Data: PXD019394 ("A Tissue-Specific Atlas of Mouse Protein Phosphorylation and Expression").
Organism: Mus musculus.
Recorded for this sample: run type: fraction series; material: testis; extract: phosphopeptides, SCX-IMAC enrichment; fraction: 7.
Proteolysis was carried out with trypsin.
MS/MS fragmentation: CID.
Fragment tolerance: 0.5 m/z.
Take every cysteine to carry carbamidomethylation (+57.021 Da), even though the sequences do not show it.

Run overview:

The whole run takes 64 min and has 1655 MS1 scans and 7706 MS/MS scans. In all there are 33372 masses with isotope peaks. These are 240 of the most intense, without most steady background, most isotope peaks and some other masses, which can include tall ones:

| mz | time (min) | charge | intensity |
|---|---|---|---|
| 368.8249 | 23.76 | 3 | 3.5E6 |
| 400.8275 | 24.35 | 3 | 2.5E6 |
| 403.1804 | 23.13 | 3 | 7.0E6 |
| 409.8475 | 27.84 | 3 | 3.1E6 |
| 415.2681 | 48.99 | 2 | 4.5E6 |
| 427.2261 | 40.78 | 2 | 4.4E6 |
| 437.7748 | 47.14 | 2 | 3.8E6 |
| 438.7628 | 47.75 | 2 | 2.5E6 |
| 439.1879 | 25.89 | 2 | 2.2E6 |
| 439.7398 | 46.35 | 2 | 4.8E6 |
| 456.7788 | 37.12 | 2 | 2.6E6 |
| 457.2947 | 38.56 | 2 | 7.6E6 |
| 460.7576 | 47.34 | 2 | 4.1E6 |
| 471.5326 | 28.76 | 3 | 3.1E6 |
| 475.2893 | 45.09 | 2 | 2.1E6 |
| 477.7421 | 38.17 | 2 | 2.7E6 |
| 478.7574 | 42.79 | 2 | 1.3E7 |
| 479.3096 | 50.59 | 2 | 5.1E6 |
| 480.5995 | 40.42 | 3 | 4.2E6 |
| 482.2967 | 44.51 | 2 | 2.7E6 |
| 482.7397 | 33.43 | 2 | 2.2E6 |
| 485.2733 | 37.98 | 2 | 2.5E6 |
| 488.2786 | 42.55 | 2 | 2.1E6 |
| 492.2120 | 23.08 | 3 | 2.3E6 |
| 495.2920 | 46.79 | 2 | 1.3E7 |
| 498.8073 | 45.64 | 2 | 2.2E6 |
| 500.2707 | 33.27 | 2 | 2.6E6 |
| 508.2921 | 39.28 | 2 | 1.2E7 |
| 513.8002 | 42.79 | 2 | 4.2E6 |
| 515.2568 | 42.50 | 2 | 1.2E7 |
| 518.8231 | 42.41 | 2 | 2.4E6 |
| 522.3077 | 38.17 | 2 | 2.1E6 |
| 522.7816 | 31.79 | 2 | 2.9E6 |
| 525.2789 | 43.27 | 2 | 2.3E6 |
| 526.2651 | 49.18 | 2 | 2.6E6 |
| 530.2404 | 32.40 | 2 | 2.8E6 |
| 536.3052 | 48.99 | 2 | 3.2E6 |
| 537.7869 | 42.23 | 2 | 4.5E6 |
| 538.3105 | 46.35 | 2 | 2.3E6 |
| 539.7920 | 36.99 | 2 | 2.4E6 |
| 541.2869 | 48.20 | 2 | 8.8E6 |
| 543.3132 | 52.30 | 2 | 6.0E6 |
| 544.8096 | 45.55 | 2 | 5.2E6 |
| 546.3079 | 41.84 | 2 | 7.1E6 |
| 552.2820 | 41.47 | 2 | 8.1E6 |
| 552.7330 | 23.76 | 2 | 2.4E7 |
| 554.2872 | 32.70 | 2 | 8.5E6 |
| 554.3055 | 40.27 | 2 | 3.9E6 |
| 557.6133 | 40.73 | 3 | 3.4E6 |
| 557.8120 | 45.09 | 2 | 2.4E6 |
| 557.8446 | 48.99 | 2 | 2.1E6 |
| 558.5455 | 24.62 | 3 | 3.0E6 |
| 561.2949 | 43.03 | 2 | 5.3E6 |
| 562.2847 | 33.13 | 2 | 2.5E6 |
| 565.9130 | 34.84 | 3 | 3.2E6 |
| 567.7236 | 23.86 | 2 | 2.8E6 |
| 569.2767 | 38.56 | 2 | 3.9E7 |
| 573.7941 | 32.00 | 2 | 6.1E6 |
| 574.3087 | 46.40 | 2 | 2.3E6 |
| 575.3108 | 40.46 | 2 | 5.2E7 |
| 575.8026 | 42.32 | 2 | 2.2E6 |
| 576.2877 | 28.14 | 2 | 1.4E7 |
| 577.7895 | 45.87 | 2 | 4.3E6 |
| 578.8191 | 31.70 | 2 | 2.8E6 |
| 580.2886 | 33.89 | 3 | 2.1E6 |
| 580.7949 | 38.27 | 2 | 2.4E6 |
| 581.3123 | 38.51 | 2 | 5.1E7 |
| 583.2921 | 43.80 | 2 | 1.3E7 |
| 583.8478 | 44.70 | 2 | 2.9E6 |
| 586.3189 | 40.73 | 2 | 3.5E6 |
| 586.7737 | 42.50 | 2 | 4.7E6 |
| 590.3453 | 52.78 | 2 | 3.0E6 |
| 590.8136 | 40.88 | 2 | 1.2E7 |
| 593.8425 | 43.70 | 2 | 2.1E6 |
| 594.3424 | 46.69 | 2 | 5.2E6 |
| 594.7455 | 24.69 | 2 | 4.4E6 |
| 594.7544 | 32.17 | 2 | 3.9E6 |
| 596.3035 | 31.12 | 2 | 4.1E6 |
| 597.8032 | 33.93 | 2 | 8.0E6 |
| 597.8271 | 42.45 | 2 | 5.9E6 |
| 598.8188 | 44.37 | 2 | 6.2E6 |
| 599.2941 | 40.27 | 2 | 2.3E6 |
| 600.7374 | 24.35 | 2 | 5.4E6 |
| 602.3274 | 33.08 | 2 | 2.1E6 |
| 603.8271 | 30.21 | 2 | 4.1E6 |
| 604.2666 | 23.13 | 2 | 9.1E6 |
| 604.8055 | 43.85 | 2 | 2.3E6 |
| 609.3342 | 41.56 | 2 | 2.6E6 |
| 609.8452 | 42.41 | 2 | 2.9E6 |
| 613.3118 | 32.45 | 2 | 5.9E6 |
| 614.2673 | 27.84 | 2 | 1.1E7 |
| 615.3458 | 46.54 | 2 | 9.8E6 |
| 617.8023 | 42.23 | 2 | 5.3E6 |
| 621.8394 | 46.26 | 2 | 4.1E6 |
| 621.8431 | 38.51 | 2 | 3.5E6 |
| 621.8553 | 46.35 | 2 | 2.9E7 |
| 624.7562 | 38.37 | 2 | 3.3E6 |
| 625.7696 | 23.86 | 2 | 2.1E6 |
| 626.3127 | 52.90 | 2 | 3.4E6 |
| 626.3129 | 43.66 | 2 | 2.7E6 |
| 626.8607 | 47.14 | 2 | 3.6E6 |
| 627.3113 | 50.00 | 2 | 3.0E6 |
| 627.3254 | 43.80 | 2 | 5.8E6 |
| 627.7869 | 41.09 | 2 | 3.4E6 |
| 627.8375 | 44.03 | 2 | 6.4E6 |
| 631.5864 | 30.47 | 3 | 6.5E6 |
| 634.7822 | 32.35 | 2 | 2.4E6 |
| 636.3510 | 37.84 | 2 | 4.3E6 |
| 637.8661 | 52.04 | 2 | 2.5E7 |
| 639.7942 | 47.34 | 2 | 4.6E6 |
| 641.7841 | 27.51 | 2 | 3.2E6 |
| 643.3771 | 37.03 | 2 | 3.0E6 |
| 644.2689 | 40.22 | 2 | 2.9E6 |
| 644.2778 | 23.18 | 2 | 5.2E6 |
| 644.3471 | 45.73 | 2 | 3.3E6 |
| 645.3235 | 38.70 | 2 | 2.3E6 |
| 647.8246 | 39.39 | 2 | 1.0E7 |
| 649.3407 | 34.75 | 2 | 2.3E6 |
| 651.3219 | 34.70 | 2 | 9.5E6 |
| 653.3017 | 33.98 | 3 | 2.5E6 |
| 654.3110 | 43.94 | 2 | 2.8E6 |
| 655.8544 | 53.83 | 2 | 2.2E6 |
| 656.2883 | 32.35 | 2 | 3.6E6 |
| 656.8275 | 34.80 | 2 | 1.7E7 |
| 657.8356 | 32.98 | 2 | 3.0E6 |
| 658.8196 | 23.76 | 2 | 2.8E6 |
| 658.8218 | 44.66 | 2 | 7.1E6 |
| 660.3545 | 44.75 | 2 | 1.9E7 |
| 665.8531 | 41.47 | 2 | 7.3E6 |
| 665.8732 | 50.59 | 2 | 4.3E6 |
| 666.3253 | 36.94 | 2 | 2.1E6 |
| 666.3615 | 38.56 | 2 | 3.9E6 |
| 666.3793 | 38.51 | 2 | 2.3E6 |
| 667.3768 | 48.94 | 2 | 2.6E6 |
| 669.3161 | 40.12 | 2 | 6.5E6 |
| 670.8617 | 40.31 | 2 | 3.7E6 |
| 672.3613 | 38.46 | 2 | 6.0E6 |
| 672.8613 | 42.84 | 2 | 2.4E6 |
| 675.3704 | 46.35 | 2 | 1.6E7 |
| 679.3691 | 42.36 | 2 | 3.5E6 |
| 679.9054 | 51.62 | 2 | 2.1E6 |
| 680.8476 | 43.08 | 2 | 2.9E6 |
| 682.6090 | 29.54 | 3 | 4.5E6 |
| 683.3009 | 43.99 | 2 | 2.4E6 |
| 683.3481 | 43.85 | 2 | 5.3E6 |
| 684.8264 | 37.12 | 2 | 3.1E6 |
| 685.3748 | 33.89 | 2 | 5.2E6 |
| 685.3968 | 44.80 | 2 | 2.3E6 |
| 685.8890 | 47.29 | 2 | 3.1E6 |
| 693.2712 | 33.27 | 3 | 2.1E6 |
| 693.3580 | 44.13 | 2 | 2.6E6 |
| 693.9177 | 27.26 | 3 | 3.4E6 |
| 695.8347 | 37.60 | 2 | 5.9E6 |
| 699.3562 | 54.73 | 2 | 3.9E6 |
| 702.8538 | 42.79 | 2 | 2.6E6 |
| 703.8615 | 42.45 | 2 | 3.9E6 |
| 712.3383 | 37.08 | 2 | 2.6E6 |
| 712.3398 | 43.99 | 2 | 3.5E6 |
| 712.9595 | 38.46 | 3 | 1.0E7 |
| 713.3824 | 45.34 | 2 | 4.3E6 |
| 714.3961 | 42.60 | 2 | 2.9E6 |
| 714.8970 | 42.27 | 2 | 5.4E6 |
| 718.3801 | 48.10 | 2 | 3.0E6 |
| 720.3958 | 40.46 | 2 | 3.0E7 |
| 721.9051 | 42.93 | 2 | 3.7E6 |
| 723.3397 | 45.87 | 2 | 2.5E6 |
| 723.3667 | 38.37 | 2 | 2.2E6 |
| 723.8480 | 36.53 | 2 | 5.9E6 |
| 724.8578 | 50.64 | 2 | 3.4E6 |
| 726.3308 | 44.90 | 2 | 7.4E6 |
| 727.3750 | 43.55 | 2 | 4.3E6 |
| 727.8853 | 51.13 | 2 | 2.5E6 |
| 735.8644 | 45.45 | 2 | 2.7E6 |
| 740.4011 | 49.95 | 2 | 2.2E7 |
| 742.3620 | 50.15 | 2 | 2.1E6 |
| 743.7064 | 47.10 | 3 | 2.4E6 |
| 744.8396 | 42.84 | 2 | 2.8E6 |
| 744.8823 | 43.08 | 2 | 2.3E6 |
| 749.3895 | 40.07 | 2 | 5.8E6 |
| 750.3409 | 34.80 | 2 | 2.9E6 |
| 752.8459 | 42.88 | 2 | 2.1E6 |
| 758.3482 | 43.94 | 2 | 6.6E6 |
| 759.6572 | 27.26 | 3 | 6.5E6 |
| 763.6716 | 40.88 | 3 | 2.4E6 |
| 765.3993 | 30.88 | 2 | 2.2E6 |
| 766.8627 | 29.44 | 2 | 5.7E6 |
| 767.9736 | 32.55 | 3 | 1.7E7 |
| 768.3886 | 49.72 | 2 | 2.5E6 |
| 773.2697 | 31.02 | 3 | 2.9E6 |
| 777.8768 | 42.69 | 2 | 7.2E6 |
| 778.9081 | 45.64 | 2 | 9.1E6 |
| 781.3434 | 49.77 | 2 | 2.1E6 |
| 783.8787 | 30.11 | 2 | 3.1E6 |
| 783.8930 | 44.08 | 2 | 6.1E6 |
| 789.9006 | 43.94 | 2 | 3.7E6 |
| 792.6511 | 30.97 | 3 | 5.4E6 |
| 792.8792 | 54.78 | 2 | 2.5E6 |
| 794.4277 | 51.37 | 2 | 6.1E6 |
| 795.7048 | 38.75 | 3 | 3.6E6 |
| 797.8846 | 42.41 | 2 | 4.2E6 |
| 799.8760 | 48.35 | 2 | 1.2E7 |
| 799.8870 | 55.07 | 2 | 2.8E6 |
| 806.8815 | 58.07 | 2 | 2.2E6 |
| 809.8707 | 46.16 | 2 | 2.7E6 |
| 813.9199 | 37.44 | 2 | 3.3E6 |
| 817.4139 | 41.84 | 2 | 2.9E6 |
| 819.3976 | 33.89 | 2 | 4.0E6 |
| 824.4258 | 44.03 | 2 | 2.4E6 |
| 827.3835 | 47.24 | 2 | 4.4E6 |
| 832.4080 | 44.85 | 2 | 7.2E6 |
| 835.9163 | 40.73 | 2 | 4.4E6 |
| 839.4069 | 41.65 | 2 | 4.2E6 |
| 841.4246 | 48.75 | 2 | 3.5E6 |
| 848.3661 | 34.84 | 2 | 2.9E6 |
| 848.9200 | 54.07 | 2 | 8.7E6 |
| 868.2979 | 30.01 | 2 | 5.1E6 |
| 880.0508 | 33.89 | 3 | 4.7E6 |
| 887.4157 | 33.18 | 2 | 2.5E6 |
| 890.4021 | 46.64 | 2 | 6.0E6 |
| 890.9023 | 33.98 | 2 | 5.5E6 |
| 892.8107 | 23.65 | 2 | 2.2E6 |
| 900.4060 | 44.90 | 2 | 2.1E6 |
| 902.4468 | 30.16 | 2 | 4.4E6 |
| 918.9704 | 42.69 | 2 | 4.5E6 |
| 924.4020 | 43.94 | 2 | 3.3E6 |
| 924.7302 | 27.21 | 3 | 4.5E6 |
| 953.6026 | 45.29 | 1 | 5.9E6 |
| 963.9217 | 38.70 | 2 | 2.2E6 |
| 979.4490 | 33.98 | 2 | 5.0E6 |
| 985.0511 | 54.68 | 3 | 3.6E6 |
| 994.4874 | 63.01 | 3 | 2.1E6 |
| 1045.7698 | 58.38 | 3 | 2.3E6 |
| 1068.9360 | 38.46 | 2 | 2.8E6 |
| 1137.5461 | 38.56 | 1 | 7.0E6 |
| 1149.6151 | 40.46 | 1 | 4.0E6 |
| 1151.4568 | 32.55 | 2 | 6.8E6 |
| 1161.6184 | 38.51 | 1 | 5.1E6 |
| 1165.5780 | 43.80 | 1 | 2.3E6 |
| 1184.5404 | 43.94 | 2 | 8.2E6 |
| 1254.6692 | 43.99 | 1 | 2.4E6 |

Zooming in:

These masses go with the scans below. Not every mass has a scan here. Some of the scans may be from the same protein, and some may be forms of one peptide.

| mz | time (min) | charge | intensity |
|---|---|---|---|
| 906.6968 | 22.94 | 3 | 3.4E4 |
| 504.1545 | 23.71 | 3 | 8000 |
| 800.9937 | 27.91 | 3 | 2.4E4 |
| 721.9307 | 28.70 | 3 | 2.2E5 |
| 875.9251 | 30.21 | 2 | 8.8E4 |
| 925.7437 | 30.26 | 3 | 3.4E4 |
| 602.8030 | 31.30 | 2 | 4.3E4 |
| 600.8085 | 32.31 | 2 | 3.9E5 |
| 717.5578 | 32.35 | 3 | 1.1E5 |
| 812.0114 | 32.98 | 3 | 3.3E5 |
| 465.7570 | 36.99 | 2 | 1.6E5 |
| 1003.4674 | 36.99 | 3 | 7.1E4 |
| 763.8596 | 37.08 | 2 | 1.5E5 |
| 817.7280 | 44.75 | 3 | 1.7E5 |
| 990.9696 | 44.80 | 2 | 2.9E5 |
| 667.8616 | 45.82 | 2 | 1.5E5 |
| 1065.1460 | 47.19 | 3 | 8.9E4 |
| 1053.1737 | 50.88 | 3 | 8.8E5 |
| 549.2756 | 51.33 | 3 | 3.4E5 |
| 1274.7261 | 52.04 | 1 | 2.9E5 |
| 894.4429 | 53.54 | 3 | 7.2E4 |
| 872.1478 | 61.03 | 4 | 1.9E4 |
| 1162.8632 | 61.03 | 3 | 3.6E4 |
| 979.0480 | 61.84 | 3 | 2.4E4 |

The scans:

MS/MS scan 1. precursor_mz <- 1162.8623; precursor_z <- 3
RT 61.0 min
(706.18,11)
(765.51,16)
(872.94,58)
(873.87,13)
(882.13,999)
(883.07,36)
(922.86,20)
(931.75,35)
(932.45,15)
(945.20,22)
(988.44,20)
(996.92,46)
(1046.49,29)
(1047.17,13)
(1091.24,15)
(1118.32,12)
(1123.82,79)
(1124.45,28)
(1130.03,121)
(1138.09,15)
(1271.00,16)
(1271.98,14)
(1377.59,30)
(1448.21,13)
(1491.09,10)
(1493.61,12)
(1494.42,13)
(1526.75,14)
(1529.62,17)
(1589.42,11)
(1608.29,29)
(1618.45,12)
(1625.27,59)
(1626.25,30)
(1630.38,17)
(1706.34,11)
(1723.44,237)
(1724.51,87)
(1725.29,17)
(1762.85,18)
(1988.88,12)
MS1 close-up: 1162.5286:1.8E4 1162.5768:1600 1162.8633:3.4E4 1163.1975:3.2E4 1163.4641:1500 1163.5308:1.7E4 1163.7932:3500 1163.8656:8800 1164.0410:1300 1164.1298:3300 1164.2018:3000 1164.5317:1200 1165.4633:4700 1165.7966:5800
ID: AHS(ph)SSS(ph)LDSQSFVMVPPTDEVAQNLHTLISK at M+1 (confidence 0.10); alternatively AHSS(ph)SS(ph)LDSQSFVMVPPTDEVAQNLHTLISK at M+1 (confidence 0.10); alternatively AHS(ph)SS(ph)SLDSQSFVMVPPTDEVAQNLHTLISK at M+1 (confidence 0.10); alternatively AHS(ph)S(ph)SSLDSQSFVMVPPTDEVAQNLHTLISK at M+1 (confidence 0.10)
From: Spatacsin (Spg11, Q3UHA3), if the peptide is right
Identified fragments for the first candidate: 872.94 -> y16-H2O++ | 882.13 -> y16++ | 931.75 -> y17++ | 945.20 -> b8+ | 996.92 -> y18++ | 1046.49 -> y19++ | 1124.45 -> y10+ | 1130.03 -> parent-H3PO4+++ | 1723.44 -> b15+ | 1724.51 -> b15+ 13C | 1762.85 -> y16+

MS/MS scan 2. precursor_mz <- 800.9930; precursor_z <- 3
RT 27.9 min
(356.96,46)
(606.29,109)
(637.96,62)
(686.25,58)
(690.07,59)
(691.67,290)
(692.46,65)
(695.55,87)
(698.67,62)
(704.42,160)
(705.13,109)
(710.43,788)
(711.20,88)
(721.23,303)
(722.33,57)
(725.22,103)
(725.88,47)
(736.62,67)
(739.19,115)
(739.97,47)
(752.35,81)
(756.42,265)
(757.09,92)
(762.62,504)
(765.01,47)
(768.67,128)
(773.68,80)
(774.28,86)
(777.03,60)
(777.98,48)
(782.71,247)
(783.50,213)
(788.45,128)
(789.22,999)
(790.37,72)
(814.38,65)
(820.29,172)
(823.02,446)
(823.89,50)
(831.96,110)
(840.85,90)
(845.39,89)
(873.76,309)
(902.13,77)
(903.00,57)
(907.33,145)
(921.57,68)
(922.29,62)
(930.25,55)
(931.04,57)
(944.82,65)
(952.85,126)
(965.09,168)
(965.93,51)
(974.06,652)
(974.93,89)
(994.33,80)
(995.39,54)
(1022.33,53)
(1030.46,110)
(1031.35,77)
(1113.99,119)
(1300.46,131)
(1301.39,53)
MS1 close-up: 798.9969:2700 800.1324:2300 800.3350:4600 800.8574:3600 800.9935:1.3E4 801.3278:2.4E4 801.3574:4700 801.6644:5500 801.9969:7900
ID: SSS(ph)LSNTPHASEESSVDEDQSK (confidence 0.45); alternatively SS(ph)SLSNTPHASEESSVDEDQSK (confidence 0.30); alternatively S(ph)SSLSNTPHASEESSVDEDQSK (confidence 0.15); alternatively SSSLS(ph)NTPHASEESSVDEDQSK (confidence 0.05)
From: Protein phosphatase Slingshot homolog 2 (Ssh2, Q5SW75)
Identified fragments for the first candidate: 606.29 -> y5+ | 698.67 -> b14-H3PO4++ | 704.42 -> b13++ | 710.43 -> y20-H3PO4+++ | 721.23 -> y6+ | 722.33 -> y6+ 13C | 756.42 -> b8-H3PO4+ | 757.09 -> b7+ | 768.67 -> parent-H3PO4+++ | 774.28 -> y14++ | 782.71 -> b15-NH3++ or b15-H2O++ | 820.29 -> y7+ | 823.02 -> y15++ | 831.96 -> b16-H2O++ | 840.85 -> b16++ | 873.76 -> y16++ | 907.33 -> y8+ | 930.25 -> y17++ | 965.09 -> y18-H2O++ | 974.06 -> y18++ | 994.33 -> y9+ | 995.39 -> y9+ 13C | 1030.46 -> y19++ | 1113.99 -> y20++

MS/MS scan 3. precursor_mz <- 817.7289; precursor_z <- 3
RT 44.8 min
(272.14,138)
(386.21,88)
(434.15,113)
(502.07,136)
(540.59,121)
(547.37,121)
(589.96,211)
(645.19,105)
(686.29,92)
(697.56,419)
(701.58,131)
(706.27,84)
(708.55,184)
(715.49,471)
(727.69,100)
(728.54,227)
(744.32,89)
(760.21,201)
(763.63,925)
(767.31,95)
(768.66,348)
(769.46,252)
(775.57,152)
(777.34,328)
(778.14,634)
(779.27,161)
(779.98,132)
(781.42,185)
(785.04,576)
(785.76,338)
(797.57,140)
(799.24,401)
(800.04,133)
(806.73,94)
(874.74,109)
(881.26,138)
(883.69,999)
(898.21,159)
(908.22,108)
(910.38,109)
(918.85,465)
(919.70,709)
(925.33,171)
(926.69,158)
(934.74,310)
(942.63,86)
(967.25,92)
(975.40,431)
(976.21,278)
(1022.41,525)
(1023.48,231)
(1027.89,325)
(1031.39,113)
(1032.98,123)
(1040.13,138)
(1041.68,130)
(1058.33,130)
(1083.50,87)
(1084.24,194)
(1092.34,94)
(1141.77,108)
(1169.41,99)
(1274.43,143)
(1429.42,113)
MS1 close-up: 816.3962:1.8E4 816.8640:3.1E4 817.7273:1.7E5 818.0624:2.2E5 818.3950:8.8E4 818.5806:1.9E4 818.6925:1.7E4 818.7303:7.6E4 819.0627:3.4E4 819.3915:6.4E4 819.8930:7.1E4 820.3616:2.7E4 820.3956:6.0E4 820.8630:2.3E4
ID: LGDSELALVCSQRPASLSQS(ph)PR (confidence 0.60); alternatively LGDSELALVCSQRPASLS(ph)QSPR (confidence 0.30); alternatively LGDSELALVCSQRPAS(ph)LSQSPR (confidence 0.05)
From: WD repeat-containing protein 91 (Wdr91, Q7TMQ7)
Identified fragments for the first candidate: 272.14 -> y2+ | 502.07 -> b5+ | 589.96 -> y10++ | 686.29 -> b7+ | 697.56 -> y12++ | 715.49 -> b13++ | 728.54 -> y13-H3PO4++ or y20-H3PO4+++ | 763.63 -> b14++ | 767.31 -> y6+ | 777.34 -> y13++ | 781.42 -> b8-H2O+ | 785.04 -> parent-H3PO4+++ | 799.24 -> b8+ or b15++ | 883.69 -> y15++ | 918.85 -> y16++ | 925.33 -> y8+ | 926.69 -> y17-H3PO4++ | 975.40 -> y17++ | 1022.41 -> y9+ | 1023.48 -> y9+ 13C | 1040.13 -> y18++ | 1041.68 -> b20-H3PO4++ | 1058.33 -> b10+ | 1083.50 -> y19++ | 1092.34 -> y20-H3PO4++ | 1169.41 -> y21++

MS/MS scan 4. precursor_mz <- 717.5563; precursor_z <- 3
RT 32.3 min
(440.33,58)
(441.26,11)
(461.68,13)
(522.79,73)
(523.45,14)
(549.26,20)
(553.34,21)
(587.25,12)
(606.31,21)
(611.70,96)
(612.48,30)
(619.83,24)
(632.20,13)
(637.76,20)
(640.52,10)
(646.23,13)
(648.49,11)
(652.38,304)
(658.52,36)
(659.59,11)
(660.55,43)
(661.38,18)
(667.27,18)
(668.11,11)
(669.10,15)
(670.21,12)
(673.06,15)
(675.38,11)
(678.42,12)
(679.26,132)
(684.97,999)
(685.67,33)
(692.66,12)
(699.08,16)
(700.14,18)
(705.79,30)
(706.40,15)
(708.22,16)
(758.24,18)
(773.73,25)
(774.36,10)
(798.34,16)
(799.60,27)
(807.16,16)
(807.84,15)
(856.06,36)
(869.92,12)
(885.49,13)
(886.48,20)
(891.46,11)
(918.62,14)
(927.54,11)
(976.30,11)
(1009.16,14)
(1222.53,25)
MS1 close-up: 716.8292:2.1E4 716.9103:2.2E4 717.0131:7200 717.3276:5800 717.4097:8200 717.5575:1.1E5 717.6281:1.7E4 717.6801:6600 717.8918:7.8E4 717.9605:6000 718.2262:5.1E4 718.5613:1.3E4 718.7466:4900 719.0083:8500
ID: no peptide assigned

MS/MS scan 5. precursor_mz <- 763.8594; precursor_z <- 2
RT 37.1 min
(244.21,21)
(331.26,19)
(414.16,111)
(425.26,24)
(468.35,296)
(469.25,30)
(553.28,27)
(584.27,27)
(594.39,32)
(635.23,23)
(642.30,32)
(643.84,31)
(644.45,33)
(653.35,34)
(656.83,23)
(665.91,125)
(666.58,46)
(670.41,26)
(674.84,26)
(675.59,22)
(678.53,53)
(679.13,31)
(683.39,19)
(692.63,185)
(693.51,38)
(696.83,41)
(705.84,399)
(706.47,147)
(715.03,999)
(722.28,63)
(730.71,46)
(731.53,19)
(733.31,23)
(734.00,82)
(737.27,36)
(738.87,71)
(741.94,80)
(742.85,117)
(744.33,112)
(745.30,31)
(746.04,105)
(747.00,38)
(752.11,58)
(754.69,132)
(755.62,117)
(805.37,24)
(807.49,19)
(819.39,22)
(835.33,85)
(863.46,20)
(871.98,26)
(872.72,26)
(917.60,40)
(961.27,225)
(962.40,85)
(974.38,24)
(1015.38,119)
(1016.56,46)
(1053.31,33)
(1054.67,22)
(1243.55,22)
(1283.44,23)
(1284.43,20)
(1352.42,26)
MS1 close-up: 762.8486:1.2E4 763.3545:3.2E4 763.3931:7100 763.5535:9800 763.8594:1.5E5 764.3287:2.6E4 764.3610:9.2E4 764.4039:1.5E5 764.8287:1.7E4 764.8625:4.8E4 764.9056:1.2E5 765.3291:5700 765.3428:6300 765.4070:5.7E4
ID: RSTS(ph)PIIGS(ph)PPVR (confidence 0.80); alternatively RST(ph)SPIIGS(ph)PPVR (confidence 0.10); alternatively RS(ph)TSPIIGS(ph)PPVR (confidence 0.05)
From: Protein PAT1 homolog 1 (Patl1, Q3TC46)
Identified fragments for the first candidate: 244.21 -> b2+ | 414.16 -> b4-H3PO4+ | 468.35 -> y4+ | 469.25 -> y4+ 13C | 594.39 -> y6-H3PO4+ | 635.23 -> y5+ | 642.30 -> y11++ | 715.03 -> parent-H3PO4++ | 722.28 -> b6+ | 737.27 -> b7-H3PO4+ | 754.69 -> parent-H2O++ | 805.37 -> y7+ | 835.33 -> b7+ | 917.60 -> y9-H3PO4+ | 961.27 -> b9-H3PO4+ | 962.40 -> b9-H3PO4+ 13C | 1015.38 -> y9+ | 1016.56 -> y9+ 13C | 1283.44 -> y11+ | 1284.43 -> y11+ 13C

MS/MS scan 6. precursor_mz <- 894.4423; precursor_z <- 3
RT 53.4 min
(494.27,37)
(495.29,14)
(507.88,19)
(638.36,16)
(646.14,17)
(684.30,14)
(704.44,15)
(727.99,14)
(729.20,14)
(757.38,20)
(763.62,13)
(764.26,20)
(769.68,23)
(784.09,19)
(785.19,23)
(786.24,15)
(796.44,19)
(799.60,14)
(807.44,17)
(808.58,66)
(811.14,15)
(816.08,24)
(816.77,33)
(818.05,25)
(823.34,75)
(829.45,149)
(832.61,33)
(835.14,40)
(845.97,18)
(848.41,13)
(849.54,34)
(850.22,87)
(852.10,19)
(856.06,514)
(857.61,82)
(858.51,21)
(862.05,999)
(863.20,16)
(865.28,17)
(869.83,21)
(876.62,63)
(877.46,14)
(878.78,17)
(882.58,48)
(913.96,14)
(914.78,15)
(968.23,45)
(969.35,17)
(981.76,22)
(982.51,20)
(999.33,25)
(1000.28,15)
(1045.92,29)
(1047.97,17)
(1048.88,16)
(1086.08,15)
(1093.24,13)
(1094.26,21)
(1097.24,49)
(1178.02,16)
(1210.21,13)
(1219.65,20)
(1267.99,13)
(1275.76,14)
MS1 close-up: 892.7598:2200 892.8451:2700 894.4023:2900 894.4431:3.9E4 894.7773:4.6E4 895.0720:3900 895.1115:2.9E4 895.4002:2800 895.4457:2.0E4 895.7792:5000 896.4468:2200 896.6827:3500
ID: FSSS(ph)PLRIPGGNIYIS(ph)PLKSPYK (confidence 0.55); alternatively FS(ph)SSPLRIPGGNIYIS(ph)PLKSPYK (confidence 0.25); alternatively FSS(ph)SPLRIPGGNIYIS(ph)PLKSPYK (confidence 0.15)
From: Retinoblastoma-associated protein (Rb1, P13405)
Identified fragments for the first candidate: 494.27 -> y4+ | 495.29 -> y4+ 13C | 757.38 -> b7-H3PO4+ | 808.58 -> y15-H3PO4++ | 832.61 -> y7+ | 857.61 -> y15++ | 862.05 -> parent-H3PO4+++ | 876.62 -> b16-H3PO4++ | 968.23 -> b8+ | 969.35 -> b8+ 13C | 981.76 -> b18-H3PO4++ | 1045.92 -> b19-H3PO4++ | 1097.24 -> y19++

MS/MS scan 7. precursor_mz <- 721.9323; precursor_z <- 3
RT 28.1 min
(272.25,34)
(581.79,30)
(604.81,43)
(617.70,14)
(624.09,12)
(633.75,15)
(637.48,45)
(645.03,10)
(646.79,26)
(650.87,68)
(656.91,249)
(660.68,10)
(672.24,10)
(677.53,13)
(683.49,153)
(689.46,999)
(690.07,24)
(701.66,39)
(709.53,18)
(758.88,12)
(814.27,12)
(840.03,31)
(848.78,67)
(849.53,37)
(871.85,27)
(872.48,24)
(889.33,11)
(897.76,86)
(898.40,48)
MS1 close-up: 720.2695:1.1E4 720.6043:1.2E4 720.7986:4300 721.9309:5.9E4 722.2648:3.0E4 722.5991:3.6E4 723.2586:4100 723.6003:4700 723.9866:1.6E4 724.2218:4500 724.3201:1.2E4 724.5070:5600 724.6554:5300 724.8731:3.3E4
ID: S(ph)SS(ph)PEDRYTEQERS(ph)PR (confidence 0.40); alternatively SS(ph)S(ph)PEDRYTEQERS(ph)PR (confidence 0.30); alternatively S(ph)S(ph)SPEDRYTEQERS(ph)PR (confidence 0.10)
From: Pre-mRNA-splicing factor CWC22 homolog (Cwc22, Q8C5N3), if the peptide is right
Identified fragments for the first candidate: 272.25 -> y2+ | 581.79 -> y13+++ | 604.81 -> y14-H3PO4+++ | 637.48 -> y14+++ | 656.91 -> b10++ | 689.46 -> parent-H3PO4+++ | 701.66 -> y10++ | 871.85 -> y13++ | 897.76 -> b14-H3PO4++

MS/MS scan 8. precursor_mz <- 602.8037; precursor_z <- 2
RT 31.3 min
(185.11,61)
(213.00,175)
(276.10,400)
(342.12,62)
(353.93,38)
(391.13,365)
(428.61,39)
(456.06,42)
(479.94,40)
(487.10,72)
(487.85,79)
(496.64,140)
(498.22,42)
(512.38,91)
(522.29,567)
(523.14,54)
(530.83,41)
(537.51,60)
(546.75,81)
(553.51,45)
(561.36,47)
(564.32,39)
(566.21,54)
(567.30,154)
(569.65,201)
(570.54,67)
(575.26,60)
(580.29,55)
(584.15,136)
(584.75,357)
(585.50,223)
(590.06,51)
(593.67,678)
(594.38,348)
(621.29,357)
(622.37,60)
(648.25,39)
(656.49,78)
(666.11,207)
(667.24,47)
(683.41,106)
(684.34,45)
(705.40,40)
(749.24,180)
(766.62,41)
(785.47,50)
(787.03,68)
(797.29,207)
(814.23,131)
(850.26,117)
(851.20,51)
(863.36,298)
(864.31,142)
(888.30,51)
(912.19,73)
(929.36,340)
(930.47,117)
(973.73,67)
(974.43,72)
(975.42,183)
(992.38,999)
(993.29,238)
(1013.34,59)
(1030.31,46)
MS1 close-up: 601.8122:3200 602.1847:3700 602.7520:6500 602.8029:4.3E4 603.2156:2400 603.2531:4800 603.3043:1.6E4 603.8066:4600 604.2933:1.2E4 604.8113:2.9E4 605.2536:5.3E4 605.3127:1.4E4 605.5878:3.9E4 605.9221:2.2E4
ID: IVENQVMDTR (confidence 0.99)
From: Glutathione S-transferase Mu 1 (Gstm1, P10649)
Identified fragments: 185.11 -> a2+ | 213.00 -> b2+ | 276.10 -> y2+ | 342.12 -> b3+ | 391.13 -> y3+ | 456.06 -> b4+ | 496.64 -> y8++ | 522.29 -> y4+ | 523.14 -> y4+ 13C | 546.75 -> y9++ | 566.21 -> b5-H2O+ | 567.30 -> b5-NH3+ | 584.15 -> b5+ | 593.67 -> parent-H2O++ | 621.29 -> y5+ | 622.37 -> y5+ 13C | 683.41 -> b6+ | 684.34 -> b6+ 13C | 749.24 -> y6+ | 797.29 -> b7-NH3+ | 814.23 -> b7+ | 863.36 -> y7+ | 864.31 -> y7+ 13C | 929.36 -> b8+ | 930.47 -> b8+ 13C | 974.43 -> y8-H2O+ | 975.42 -> y8-NH3+ | 992.38 -> y8+ | 993.29 -> y8+ 13C | 1013.34 -> b9-NH3+ | 1030.31 -> b9+

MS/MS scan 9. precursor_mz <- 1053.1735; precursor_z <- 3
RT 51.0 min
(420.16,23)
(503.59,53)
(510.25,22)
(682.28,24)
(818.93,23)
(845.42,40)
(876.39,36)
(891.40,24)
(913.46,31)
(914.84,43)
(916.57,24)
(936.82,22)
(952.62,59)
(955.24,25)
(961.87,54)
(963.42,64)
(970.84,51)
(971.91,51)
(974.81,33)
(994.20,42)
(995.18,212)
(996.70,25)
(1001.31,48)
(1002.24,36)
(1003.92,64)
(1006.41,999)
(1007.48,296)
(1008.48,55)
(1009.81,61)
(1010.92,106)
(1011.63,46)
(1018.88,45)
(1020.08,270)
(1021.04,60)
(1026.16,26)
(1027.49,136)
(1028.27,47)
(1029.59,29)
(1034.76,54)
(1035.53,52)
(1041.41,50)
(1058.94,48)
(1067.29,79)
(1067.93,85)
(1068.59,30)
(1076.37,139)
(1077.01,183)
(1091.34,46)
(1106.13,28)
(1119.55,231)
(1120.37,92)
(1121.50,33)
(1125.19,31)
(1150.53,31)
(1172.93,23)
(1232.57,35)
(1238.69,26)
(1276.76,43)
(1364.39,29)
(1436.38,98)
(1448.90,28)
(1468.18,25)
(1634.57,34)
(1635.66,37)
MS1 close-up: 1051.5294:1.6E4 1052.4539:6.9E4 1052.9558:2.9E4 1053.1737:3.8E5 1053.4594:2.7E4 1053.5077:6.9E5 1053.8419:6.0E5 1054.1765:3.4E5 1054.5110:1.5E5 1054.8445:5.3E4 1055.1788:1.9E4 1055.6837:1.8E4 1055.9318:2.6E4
ID: SKAPGS(ph)PVSSLSADQASSSTLLPLNSGEFSR (confidence 0.45); alternatively SKAPGSPVS(ph)SLSADQASSSTLLPLNSGEFSR (confidence 0.10); alternatively SKAPGSPVSSLSADQAS(ph)SSTLLPLNSGEFSR (confidence 0.05); alternatively SKAPGSPVSSLS(ph)ADQASSSTLLPLNSGEFSR (confidence 0.05)
From: Tether containing UBX domain for GLUT4 (Aspscr1, Q8VBT9), if the peptide is right
Identified fragments for the first candidate: 510.25 -> b6-H3PO4+ | 682.28 -> y6+ | 963.42 -> b20++ | 970.84 -> b21-H3PO4++ | 1006.41 -> y9+ | 1007.48 -> y9+ 13C | 1010.92 -> b21-H2O++ | 1020.08 -> b21++ | 1027.49 -> b22-H3PO4++ | 1067.93 -> b22-H2O++ or b22-NH3++ | 1077.01 -> b22++ | 1119.55 -> y10+ | 1120.37 -> y10+ 13C | 1238.69 -> b25++ | 1436.38 -> y28++ | 1448.90 -> b29++

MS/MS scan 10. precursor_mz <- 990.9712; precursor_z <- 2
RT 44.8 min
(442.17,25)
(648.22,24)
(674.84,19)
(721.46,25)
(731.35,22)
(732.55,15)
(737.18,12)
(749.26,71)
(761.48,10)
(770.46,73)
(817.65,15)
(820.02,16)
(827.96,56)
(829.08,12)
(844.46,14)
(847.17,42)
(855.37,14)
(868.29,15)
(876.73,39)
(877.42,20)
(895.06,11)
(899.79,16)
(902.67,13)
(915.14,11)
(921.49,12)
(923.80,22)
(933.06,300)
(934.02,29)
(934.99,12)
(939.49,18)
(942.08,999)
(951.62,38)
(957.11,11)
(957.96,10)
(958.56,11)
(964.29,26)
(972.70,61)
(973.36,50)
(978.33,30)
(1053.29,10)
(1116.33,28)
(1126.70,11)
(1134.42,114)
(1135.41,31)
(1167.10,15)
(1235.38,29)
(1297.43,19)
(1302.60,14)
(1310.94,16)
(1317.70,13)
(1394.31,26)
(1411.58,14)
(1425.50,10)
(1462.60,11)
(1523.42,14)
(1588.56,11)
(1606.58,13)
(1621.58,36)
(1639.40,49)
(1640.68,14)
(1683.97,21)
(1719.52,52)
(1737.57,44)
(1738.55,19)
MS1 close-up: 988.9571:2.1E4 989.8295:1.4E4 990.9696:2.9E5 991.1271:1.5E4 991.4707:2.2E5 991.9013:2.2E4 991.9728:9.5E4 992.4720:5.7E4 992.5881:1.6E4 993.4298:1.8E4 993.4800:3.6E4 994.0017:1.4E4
ID: LDNVS(ph)HTPSSYIETLPK (confidence 0.80); alternatively LDNVSHT(ph)PSSYIETLPK (confidence 0.15)
From: Nucleosome assembly protein 1-like 4 (Nap1l4, Q78ZA7)
Identified fragments for the first candidate: 442.17 -> b4+ | 648.22 -> b6-H3PO4+ | 721.46 -> y13-H3PO4++ | 749.26 -> b7-H3PO4+ | 770.46 -> y13++ | 827.96 -> y15-H3PO4++ | 847.17 -> b7+ | 876.73 -> y15++ | 933.06 -> b9-H3PO4+ | 934.02 -> b9-H3PO4+ 13C | 942.08 -> parent-H3PO4++ | 1116.33 -> y10-H2O+ | 1134.42 -> y10+ | 1135.41 -> y10+ 13C | 1235.38 -> y11+ | 1394.31 -> b12+ | 1425.50 -> b13-H3PO4+ | 1621.58 -> y14-NH3+ | 1639.40 -> b15-H3PO4+ | 1719.52 -> b15-H2O+ | 1737.57 -> b15+ | 1738.55 -> b15+ 13C

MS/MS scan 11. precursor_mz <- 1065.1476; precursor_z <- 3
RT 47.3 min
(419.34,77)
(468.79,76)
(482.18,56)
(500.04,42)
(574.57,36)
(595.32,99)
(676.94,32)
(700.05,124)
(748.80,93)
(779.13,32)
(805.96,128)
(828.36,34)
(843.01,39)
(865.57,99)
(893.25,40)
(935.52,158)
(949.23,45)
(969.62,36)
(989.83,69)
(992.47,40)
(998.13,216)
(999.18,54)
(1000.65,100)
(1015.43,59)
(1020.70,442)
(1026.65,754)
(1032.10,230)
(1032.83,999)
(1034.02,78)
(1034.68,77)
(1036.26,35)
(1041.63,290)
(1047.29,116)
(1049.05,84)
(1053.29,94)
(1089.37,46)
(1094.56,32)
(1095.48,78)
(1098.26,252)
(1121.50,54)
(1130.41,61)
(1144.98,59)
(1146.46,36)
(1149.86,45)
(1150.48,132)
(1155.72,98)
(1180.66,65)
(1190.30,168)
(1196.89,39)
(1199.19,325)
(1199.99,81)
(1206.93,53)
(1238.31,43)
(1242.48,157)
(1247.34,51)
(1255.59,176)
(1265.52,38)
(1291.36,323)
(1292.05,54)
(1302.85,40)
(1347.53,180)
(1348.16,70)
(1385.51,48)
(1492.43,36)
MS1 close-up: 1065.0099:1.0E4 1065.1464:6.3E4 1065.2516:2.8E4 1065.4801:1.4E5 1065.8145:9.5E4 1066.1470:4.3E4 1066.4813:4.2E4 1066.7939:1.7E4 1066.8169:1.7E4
ID: EVGDVIALSDISPSGAADHS(ph)QEPS(ph)PVGSRR (confidence 0.60); alternatively EVGDVIALSDISPSGAADHSQEPS(ph)PVGS(ph)RR (confidence 0.35)
From: Protein Aster-A (Gramd1a, Q8VEF1)
Identified fragments for the first candidate: 419.34 -> y8-H3PO4++ | 482.18 -> b5-H2O+ | 595.32 -> b6-H2O+ | 700.05 -> y12-H3PO4++ or y20-H3PO4+++ | 748.80 -> y12++ | 935.52 -> y8+ | 998.13 -> y18++ | 1032.83 -> parent-H3PO4+++ | 1041.63 -> y19++ | 1049.05 -> y20-H3PO4++ | 1098.26 -> y20++ | 1150.48 -> y22-H3PO4++ | 1155.72 -> y21++ | 1190.30 -> y22-H2O++ or y22-NH3++ | 1199.19 -> y22++ | 1242.48 -> y24-H3PO4++ | 1255.59 -> y23++ | 1291.36 -> y24++ | 1347.53 -> y25++

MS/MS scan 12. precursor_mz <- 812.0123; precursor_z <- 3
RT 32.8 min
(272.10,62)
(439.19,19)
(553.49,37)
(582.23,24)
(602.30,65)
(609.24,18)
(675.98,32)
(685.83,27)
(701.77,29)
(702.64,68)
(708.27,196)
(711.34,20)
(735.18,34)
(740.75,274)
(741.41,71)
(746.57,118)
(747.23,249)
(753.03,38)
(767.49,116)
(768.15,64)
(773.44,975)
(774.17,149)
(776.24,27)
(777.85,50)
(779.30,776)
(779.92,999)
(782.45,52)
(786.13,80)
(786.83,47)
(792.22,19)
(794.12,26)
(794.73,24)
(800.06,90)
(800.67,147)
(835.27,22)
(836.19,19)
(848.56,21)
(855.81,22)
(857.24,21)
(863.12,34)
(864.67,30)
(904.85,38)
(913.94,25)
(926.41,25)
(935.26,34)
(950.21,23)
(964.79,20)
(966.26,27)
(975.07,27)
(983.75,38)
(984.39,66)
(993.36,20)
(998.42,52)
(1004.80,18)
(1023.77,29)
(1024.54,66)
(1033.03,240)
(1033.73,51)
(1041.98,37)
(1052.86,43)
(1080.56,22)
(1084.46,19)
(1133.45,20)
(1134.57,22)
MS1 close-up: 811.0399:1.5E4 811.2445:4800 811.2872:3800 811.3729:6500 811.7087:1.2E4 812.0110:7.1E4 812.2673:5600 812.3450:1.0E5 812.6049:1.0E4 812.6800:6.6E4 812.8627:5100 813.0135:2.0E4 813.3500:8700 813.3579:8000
ID: VDHGAEIITQS(ph)PSRSS(ph)VAS(ph)PR (confidence 0.55); alternatively VDHGAEIITQS(ph)PSRS(ph)SVAS(ph)PR (confidence 0.20); alternatively VDHGAEIITQS(ph)PS(ph)RSSVAS(ph)PR (confidence 0.10)
From: Microtubule-associated protein 2 (Map2, P20357)
Identified fragments for the first candidate: 272.10 -> y2+ | 439.19 -> y3+ | 602.30 -> y10++ | 685.83 -> y11++ | 708.27 -> b13++ | 740.75 -> y19+++ or y12-H2O++ | 746.57 -> y20-H3PO4+++ | 776.24 -> y6+ | 800.67 -> y13++ | 998.42 -> b18++ | 1033.03 -> b19-H3PO4++ or y18-H2O++ | 1041.98 -> y18++ | 1133.45 -> b11-H3PO4+

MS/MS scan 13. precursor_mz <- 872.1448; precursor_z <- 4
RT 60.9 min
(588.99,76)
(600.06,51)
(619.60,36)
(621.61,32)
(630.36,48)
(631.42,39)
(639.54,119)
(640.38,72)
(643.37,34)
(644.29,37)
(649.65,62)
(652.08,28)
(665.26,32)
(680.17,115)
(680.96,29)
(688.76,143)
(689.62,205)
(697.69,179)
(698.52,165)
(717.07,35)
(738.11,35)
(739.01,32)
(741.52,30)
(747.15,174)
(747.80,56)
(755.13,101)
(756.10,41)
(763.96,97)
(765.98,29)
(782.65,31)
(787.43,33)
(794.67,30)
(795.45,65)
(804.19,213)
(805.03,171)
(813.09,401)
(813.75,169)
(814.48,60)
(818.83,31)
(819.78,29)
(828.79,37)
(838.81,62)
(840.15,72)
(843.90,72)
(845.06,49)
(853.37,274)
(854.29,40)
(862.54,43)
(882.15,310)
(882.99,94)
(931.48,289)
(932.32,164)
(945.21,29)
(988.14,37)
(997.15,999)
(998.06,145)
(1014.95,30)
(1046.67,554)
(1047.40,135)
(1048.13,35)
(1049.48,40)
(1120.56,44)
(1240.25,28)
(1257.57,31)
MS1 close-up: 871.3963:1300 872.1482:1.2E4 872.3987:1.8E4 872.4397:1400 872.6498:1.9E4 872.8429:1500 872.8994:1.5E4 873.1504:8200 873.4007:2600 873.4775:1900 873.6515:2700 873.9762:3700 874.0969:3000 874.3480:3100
ID: AHS(ph)S(ph)SSLDSQSFVMVPPTDEVAQNLHTLISK (confidence 0.10); alternatively AHS(ph)SS(ph)SLDSQSFVMVPPTDEVAQNLHTLISK (confidence 0.10); alternatively AHSS(ph)S(ph)SLDSQSFVMVPPTDEVAQNLHTLISK (confidence 0.10); alternatively AHS(ph)SSS(ph)LDSQSFVMVPPTDEVAQNLHTLISK (confidence 0.10)
From: Spatacsin (Spg11, Q3UHA3), if the peptide is right
Identified fragments for the first candidate: 697.69 -> b12++ | 717.07 -> b6+ | 747.15 -> y20+++ or b13++ | 763.96 -> b14-H3PO4++ | 813.75 -> b15-H3PO4++ | 853.37 -> b15-H2O++ | 882.15 -> y16++ | 931.48 -> y17++ | 945.21 -> b8+ | 997.15 -> y18++ | 1046.67 -> y19++ | 1047.40 -> b28+++

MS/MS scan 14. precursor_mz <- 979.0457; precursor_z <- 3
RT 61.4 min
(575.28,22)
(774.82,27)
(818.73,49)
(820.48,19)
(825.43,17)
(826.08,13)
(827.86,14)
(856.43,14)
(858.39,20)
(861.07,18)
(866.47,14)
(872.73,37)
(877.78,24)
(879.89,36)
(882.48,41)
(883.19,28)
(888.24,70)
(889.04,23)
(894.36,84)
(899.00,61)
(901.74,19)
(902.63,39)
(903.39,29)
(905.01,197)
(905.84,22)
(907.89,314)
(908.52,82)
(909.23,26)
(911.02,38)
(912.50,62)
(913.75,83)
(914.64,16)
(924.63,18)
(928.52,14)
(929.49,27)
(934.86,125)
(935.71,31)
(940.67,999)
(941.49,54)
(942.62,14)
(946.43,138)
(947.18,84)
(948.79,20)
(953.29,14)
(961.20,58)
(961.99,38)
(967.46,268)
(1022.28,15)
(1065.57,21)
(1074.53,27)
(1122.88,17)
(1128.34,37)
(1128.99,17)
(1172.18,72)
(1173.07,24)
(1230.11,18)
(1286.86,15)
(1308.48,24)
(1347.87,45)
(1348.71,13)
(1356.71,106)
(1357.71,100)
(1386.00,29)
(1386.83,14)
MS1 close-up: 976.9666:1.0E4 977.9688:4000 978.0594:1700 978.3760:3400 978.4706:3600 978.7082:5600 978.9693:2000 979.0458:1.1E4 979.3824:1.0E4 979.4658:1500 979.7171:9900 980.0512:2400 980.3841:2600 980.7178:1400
ID: unidentified

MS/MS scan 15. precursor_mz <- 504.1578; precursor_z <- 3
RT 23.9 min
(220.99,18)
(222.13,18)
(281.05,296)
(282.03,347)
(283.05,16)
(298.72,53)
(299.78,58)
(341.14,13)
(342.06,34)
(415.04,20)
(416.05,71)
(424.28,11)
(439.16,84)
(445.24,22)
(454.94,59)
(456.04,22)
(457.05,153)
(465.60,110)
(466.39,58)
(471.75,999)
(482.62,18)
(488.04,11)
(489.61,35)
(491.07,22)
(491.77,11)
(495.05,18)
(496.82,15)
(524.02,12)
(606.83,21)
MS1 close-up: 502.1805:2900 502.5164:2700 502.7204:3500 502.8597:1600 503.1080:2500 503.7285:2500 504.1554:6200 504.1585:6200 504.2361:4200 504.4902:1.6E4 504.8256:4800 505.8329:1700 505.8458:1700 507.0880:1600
ID: no reliable match

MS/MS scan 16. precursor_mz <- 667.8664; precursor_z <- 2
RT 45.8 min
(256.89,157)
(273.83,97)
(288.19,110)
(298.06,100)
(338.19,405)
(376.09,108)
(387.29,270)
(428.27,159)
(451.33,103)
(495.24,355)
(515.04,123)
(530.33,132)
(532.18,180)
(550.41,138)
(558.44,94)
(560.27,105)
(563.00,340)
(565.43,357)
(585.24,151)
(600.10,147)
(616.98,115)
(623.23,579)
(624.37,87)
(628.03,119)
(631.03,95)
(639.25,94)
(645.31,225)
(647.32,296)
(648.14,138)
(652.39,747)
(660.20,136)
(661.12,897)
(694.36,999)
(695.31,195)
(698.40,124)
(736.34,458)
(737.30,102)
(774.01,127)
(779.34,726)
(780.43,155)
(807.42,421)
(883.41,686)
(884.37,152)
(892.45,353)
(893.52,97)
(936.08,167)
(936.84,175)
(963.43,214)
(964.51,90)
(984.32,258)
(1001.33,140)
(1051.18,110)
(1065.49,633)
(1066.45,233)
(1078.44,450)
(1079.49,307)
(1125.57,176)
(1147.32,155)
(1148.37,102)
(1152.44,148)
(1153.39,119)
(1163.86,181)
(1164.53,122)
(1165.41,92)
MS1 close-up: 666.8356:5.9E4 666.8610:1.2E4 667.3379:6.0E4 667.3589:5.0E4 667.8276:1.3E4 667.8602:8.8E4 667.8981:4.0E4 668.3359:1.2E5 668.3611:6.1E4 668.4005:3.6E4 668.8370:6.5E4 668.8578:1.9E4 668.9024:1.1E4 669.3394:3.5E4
ID: no confident match

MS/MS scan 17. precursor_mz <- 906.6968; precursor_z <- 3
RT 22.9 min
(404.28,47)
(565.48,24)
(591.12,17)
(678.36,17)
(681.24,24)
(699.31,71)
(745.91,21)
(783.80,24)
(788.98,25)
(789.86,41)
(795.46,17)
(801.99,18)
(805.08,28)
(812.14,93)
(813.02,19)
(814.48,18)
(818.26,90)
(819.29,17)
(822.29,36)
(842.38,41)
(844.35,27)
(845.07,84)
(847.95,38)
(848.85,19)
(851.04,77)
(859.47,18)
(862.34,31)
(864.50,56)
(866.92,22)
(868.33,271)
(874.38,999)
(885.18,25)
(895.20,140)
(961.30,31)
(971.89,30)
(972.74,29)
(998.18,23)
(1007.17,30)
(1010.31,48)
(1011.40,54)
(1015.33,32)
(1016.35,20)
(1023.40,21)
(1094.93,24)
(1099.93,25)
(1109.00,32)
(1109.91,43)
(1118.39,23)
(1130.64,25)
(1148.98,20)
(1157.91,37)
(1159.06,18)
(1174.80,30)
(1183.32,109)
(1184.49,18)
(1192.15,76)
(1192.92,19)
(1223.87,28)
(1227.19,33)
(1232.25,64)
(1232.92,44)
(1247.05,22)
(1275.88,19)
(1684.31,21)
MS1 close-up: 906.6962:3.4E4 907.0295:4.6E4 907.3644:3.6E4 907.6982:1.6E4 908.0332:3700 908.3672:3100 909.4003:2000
ID: PAS(ph)PGAQSPKDDNEDNSNDGTHPCK (confidence 0.50); alternatively PASPGAQS(ph)PKDDNEDNSNDGTHPCK (confidence 0.40)
From: PHD finger protein 10 (Phf10, Q9D8M7)
Identified fragments for the first candidate: 404.28 -> y3+ | 678.36 -> b8-H3PO4+ | 681.24 -> y6-H2O+ | 699.31 -> y6+ | 818.26 -> y23-H3PO4+++ | 845.07 -> y23-H2O+++ or y23-NH3+++ | 868.33 -> y24-H2O+++ | 874.38 -> parent-H3PO4+++ | 961.30 -> b19-H3PO4++ | 971.89 -> y17++ | 1010.31 -> b19++ | 1109.00 -> b22-H3PO4++ | 1183.32 -> y22-H2O++ or y22-NH3++ | 1192.15 -> y22++

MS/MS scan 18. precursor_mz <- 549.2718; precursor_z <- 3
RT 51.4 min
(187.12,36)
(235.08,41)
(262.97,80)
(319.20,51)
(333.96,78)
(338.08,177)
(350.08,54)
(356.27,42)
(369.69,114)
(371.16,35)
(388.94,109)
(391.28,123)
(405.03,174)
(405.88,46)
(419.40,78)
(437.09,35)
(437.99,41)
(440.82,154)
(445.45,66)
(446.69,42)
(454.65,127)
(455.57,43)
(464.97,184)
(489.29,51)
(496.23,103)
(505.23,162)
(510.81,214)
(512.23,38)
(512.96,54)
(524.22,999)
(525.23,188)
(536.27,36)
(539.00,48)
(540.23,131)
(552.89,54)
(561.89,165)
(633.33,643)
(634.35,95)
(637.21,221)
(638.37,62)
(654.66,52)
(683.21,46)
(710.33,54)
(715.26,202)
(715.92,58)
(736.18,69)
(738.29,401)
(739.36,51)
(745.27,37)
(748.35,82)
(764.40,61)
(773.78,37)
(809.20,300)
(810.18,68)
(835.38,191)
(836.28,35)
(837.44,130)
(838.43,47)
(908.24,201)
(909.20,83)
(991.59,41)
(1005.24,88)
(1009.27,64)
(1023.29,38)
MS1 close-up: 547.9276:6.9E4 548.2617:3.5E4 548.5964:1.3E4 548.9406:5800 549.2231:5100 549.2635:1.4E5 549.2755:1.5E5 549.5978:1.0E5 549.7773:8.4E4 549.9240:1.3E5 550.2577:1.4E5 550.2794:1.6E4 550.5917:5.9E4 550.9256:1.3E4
ID: RT(ph)MASIPALLRT(ph)R (confidence 0.80); alternatively RTMAS(ph)IPALLRT(ph)R (confidence 0.15)
From: L1 cell adhesion molecule (L1cam, Q684Q2)
Identified fragments for the first candidate: 235.08 -> b3++ | 338.08 -> b2+ | 369.69 -> y9+++ or y5++ | 371.16 -> b3-H3PO4+ | 405.03 -> y6++ or y7-H3PO4++ | 419.40 -> b7++ | 454.65 -> b8++ | 512.23 -> y3+ | 540.23 -> b4+ | 738.29 -> y5+ | 745.27 -> y12++ | 809.20 -> y6+ | 810.18 -> y6+ 13C | 837.44 -> b7+ | 838.43 -> b7+ 13C | 908.24 -> b8+ | 909.20 -> b8+ 13C

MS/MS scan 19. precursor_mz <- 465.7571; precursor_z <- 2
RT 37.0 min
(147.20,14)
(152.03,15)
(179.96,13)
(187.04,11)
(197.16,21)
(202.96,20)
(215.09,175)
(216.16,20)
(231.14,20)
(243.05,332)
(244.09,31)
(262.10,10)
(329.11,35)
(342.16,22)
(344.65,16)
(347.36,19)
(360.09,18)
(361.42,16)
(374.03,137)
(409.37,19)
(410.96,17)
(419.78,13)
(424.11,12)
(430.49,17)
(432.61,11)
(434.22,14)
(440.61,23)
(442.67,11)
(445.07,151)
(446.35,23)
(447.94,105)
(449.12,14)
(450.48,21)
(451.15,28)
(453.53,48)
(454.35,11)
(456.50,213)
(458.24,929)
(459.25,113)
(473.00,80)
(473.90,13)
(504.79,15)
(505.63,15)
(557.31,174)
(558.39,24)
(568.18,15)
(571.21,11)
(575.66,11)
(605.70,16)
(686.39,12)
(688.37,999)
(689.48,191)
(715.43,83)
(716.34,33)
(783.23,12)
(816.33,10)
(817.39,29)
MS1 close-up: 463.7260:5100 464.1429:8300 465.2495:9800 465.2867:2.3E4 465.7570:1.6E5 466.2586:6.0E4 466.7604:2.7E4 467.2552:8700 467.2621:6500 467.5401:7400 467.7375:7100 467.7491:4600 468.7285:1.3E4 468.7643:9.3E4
ID: LEMVPVSR (confidence 0.99)
From: Tether containing UBX domain for GLUT4 (Aspscr1, Q8VBT9)
Identified fragments: 215.09 -> a2+ | 243.05 -> b2+ | 374.03 -> b3+ | 456.50 -> parent-H2O++ | 458.24 -> y4+ | 459.25 -> y4+ 13C | 557.31 -> y5+ | 558.39 -> y5+ 13C | 688.37 -> y6+ | 689.48 -> y6+ 13C | 817.39 -> y7+

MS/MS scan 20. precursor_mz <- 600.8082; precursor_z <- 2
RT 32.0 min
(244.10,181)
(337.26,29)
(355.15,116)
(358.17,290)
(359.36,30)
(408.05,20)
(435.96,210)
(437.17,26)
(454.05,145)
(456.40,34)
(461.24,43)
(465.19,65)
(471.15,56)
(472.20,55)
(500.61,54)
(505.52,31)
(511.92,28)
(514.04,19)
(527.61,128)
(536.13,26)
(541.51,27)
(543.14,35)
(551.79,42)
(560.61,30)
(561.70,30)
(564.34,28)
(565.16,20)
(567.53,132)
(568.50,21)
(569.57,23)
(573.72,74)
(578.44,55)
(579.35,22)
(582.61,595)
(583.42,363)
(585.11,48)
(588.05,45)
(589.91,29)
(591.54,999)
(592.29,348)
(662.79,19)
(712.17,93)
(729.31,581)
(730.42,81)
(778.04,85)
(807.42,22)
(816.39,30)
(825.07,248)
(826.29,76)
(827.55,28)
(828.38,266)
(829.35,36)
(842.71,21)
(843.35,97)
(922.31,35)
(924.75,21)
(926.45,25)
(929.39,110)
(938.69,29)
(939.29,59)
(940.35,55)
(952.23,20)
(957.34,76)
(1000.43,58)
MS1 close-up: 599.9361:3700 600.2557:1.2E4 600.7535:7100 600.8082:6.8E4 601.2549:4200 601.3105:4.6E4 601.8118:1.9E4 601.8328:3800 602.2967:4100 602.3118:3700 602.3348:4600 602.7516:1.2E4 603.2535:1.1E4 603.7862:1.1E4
ID: EAATVEELNPK (confidence 0.99)
From: Nucleosome assembly protein 1-like 4 (Nap1l4, Q78ZA7)
Identified fragments: 244.10 -> y2+ or a3+ | 355.15 -> b4-H2O+ | 358.17 -> y3+ | 359.36 -> y3+ 13C | 465.19 -> y8++ | 471.15 -> y4+ | 472.20 -> b5+ | 591.54 -> parent-H2O++ | 712.17 -> b7-H2O+ | 729.31 -> y6+ | 730.42 -> y6+ 13C | 828.38 -> y7+ | 829.35 -> y7+ 13C | 843.35 -> b8+ | 929.39 -> y8+ | 939.29 -> b9-H2O+ | 957.34 -> b9+ | 1000.43 -> y9+

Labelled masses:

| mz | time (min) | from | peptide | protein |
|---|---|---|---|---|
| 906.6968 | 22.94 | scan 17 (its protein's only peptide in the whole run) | PAS(ph)PGAQSPKDDNEDNSNDGTHPCK (site uncertain) | Phf10 (rests on one peptide) |
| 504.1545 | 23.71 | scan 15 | not assigned | - |
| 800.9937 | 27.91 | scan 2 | SSS(ph)LSNTPHASEESSVDEDQSK (site uncertain) | Ssh2 |
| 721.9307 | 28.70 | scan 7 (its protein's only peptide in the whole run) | S(ph)SS(ph)PEDRYTEQERS(ph)PR (only a guess) | Cwc22, if the peptide is right (rests on one peptide) |
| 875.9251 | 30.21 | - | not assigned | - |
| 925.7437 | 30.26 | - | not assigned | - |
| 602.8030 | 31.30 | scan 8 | IVENQVMDTR | Gstm1 |
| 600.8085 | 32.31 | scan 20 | EAATVEELNPK | Nap1l4 |
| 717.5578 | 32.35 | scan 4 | not assigned | - |
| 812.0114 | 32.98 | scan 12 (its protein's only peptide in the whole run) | VDHGAEIITQS(ph)PSRSS(ph)VAS(ph)PR (site uncertain) | Map2 (rests on one peptide) |
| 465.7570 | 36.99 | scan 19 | LEMVPVSR | Aspscr1 |
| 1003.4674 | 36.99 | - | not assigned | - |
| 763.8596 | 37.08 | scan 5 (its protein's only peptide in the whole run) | RSTS(ph)PIIGS(ph)PPVR (site uncertain) | Patl1 (rests on one peptide) |
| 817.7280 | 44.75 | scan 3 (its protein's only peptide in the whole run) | LGDSELALVCSQRPASLSQS(ph)PR (site uncertain) | Wdr91 (rests on one peptide) |
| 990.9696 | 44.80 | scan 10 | LDNVS(ph)HTPSSYIETLPK (site uncertain) | Nap1l4 |
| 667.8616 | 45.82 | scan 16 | not assigned | - |
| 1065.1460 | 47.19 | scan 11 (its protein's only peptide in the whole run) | EVGDVIALSDISPSGAADHS(ph)QEPS(ph)PVGSRR (site uncertain) | Gramd1a (rests on one peptide) |
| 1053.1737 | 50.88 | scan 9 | SKAPGS(ph)PVSSLSADQASSSTLLPLNSGEFSR (only a guess) | Aspscr1, if the peptide is right |
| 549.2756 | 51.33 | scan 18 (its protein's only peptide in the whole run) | RT(ph)MASIPALLRT(ph)R (site uncertain) | L1cam (rests on one peptide) |
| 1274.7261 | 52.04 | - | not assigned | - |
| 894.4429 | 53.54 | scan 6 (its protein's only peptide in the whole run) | FSSS(ph)PLRIPGGNIYIS(ph)PLKSPYK (site uncertain) | Rb1 (rests on one peptide) |
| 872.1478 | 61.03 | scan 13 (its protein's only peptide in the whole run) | AHS(ph)S(ph)SSLDSQSFVMVPPTDEVAQNLHTLISK (only a guess) | Spg11, if the peptide is right (rests on one peptide) |
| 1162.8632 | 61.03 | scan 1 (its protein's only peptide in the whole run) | AHS(ph)SSS(ph)LDSQSFVMVPPTDEVAQNLHTLISK at M+1 (only a guess) | Spg11, if the peptide is right (rests on one peptide) |
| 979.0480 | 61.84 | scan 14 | not assigned | - |

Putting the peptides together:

- Scans 10 and 20: 2 peptides of Nucleosome assembly protein 1-like 4 (Nap1l4, Q78ZA7). These scans cover residues 45-61 and 147-157 of its 375 residues.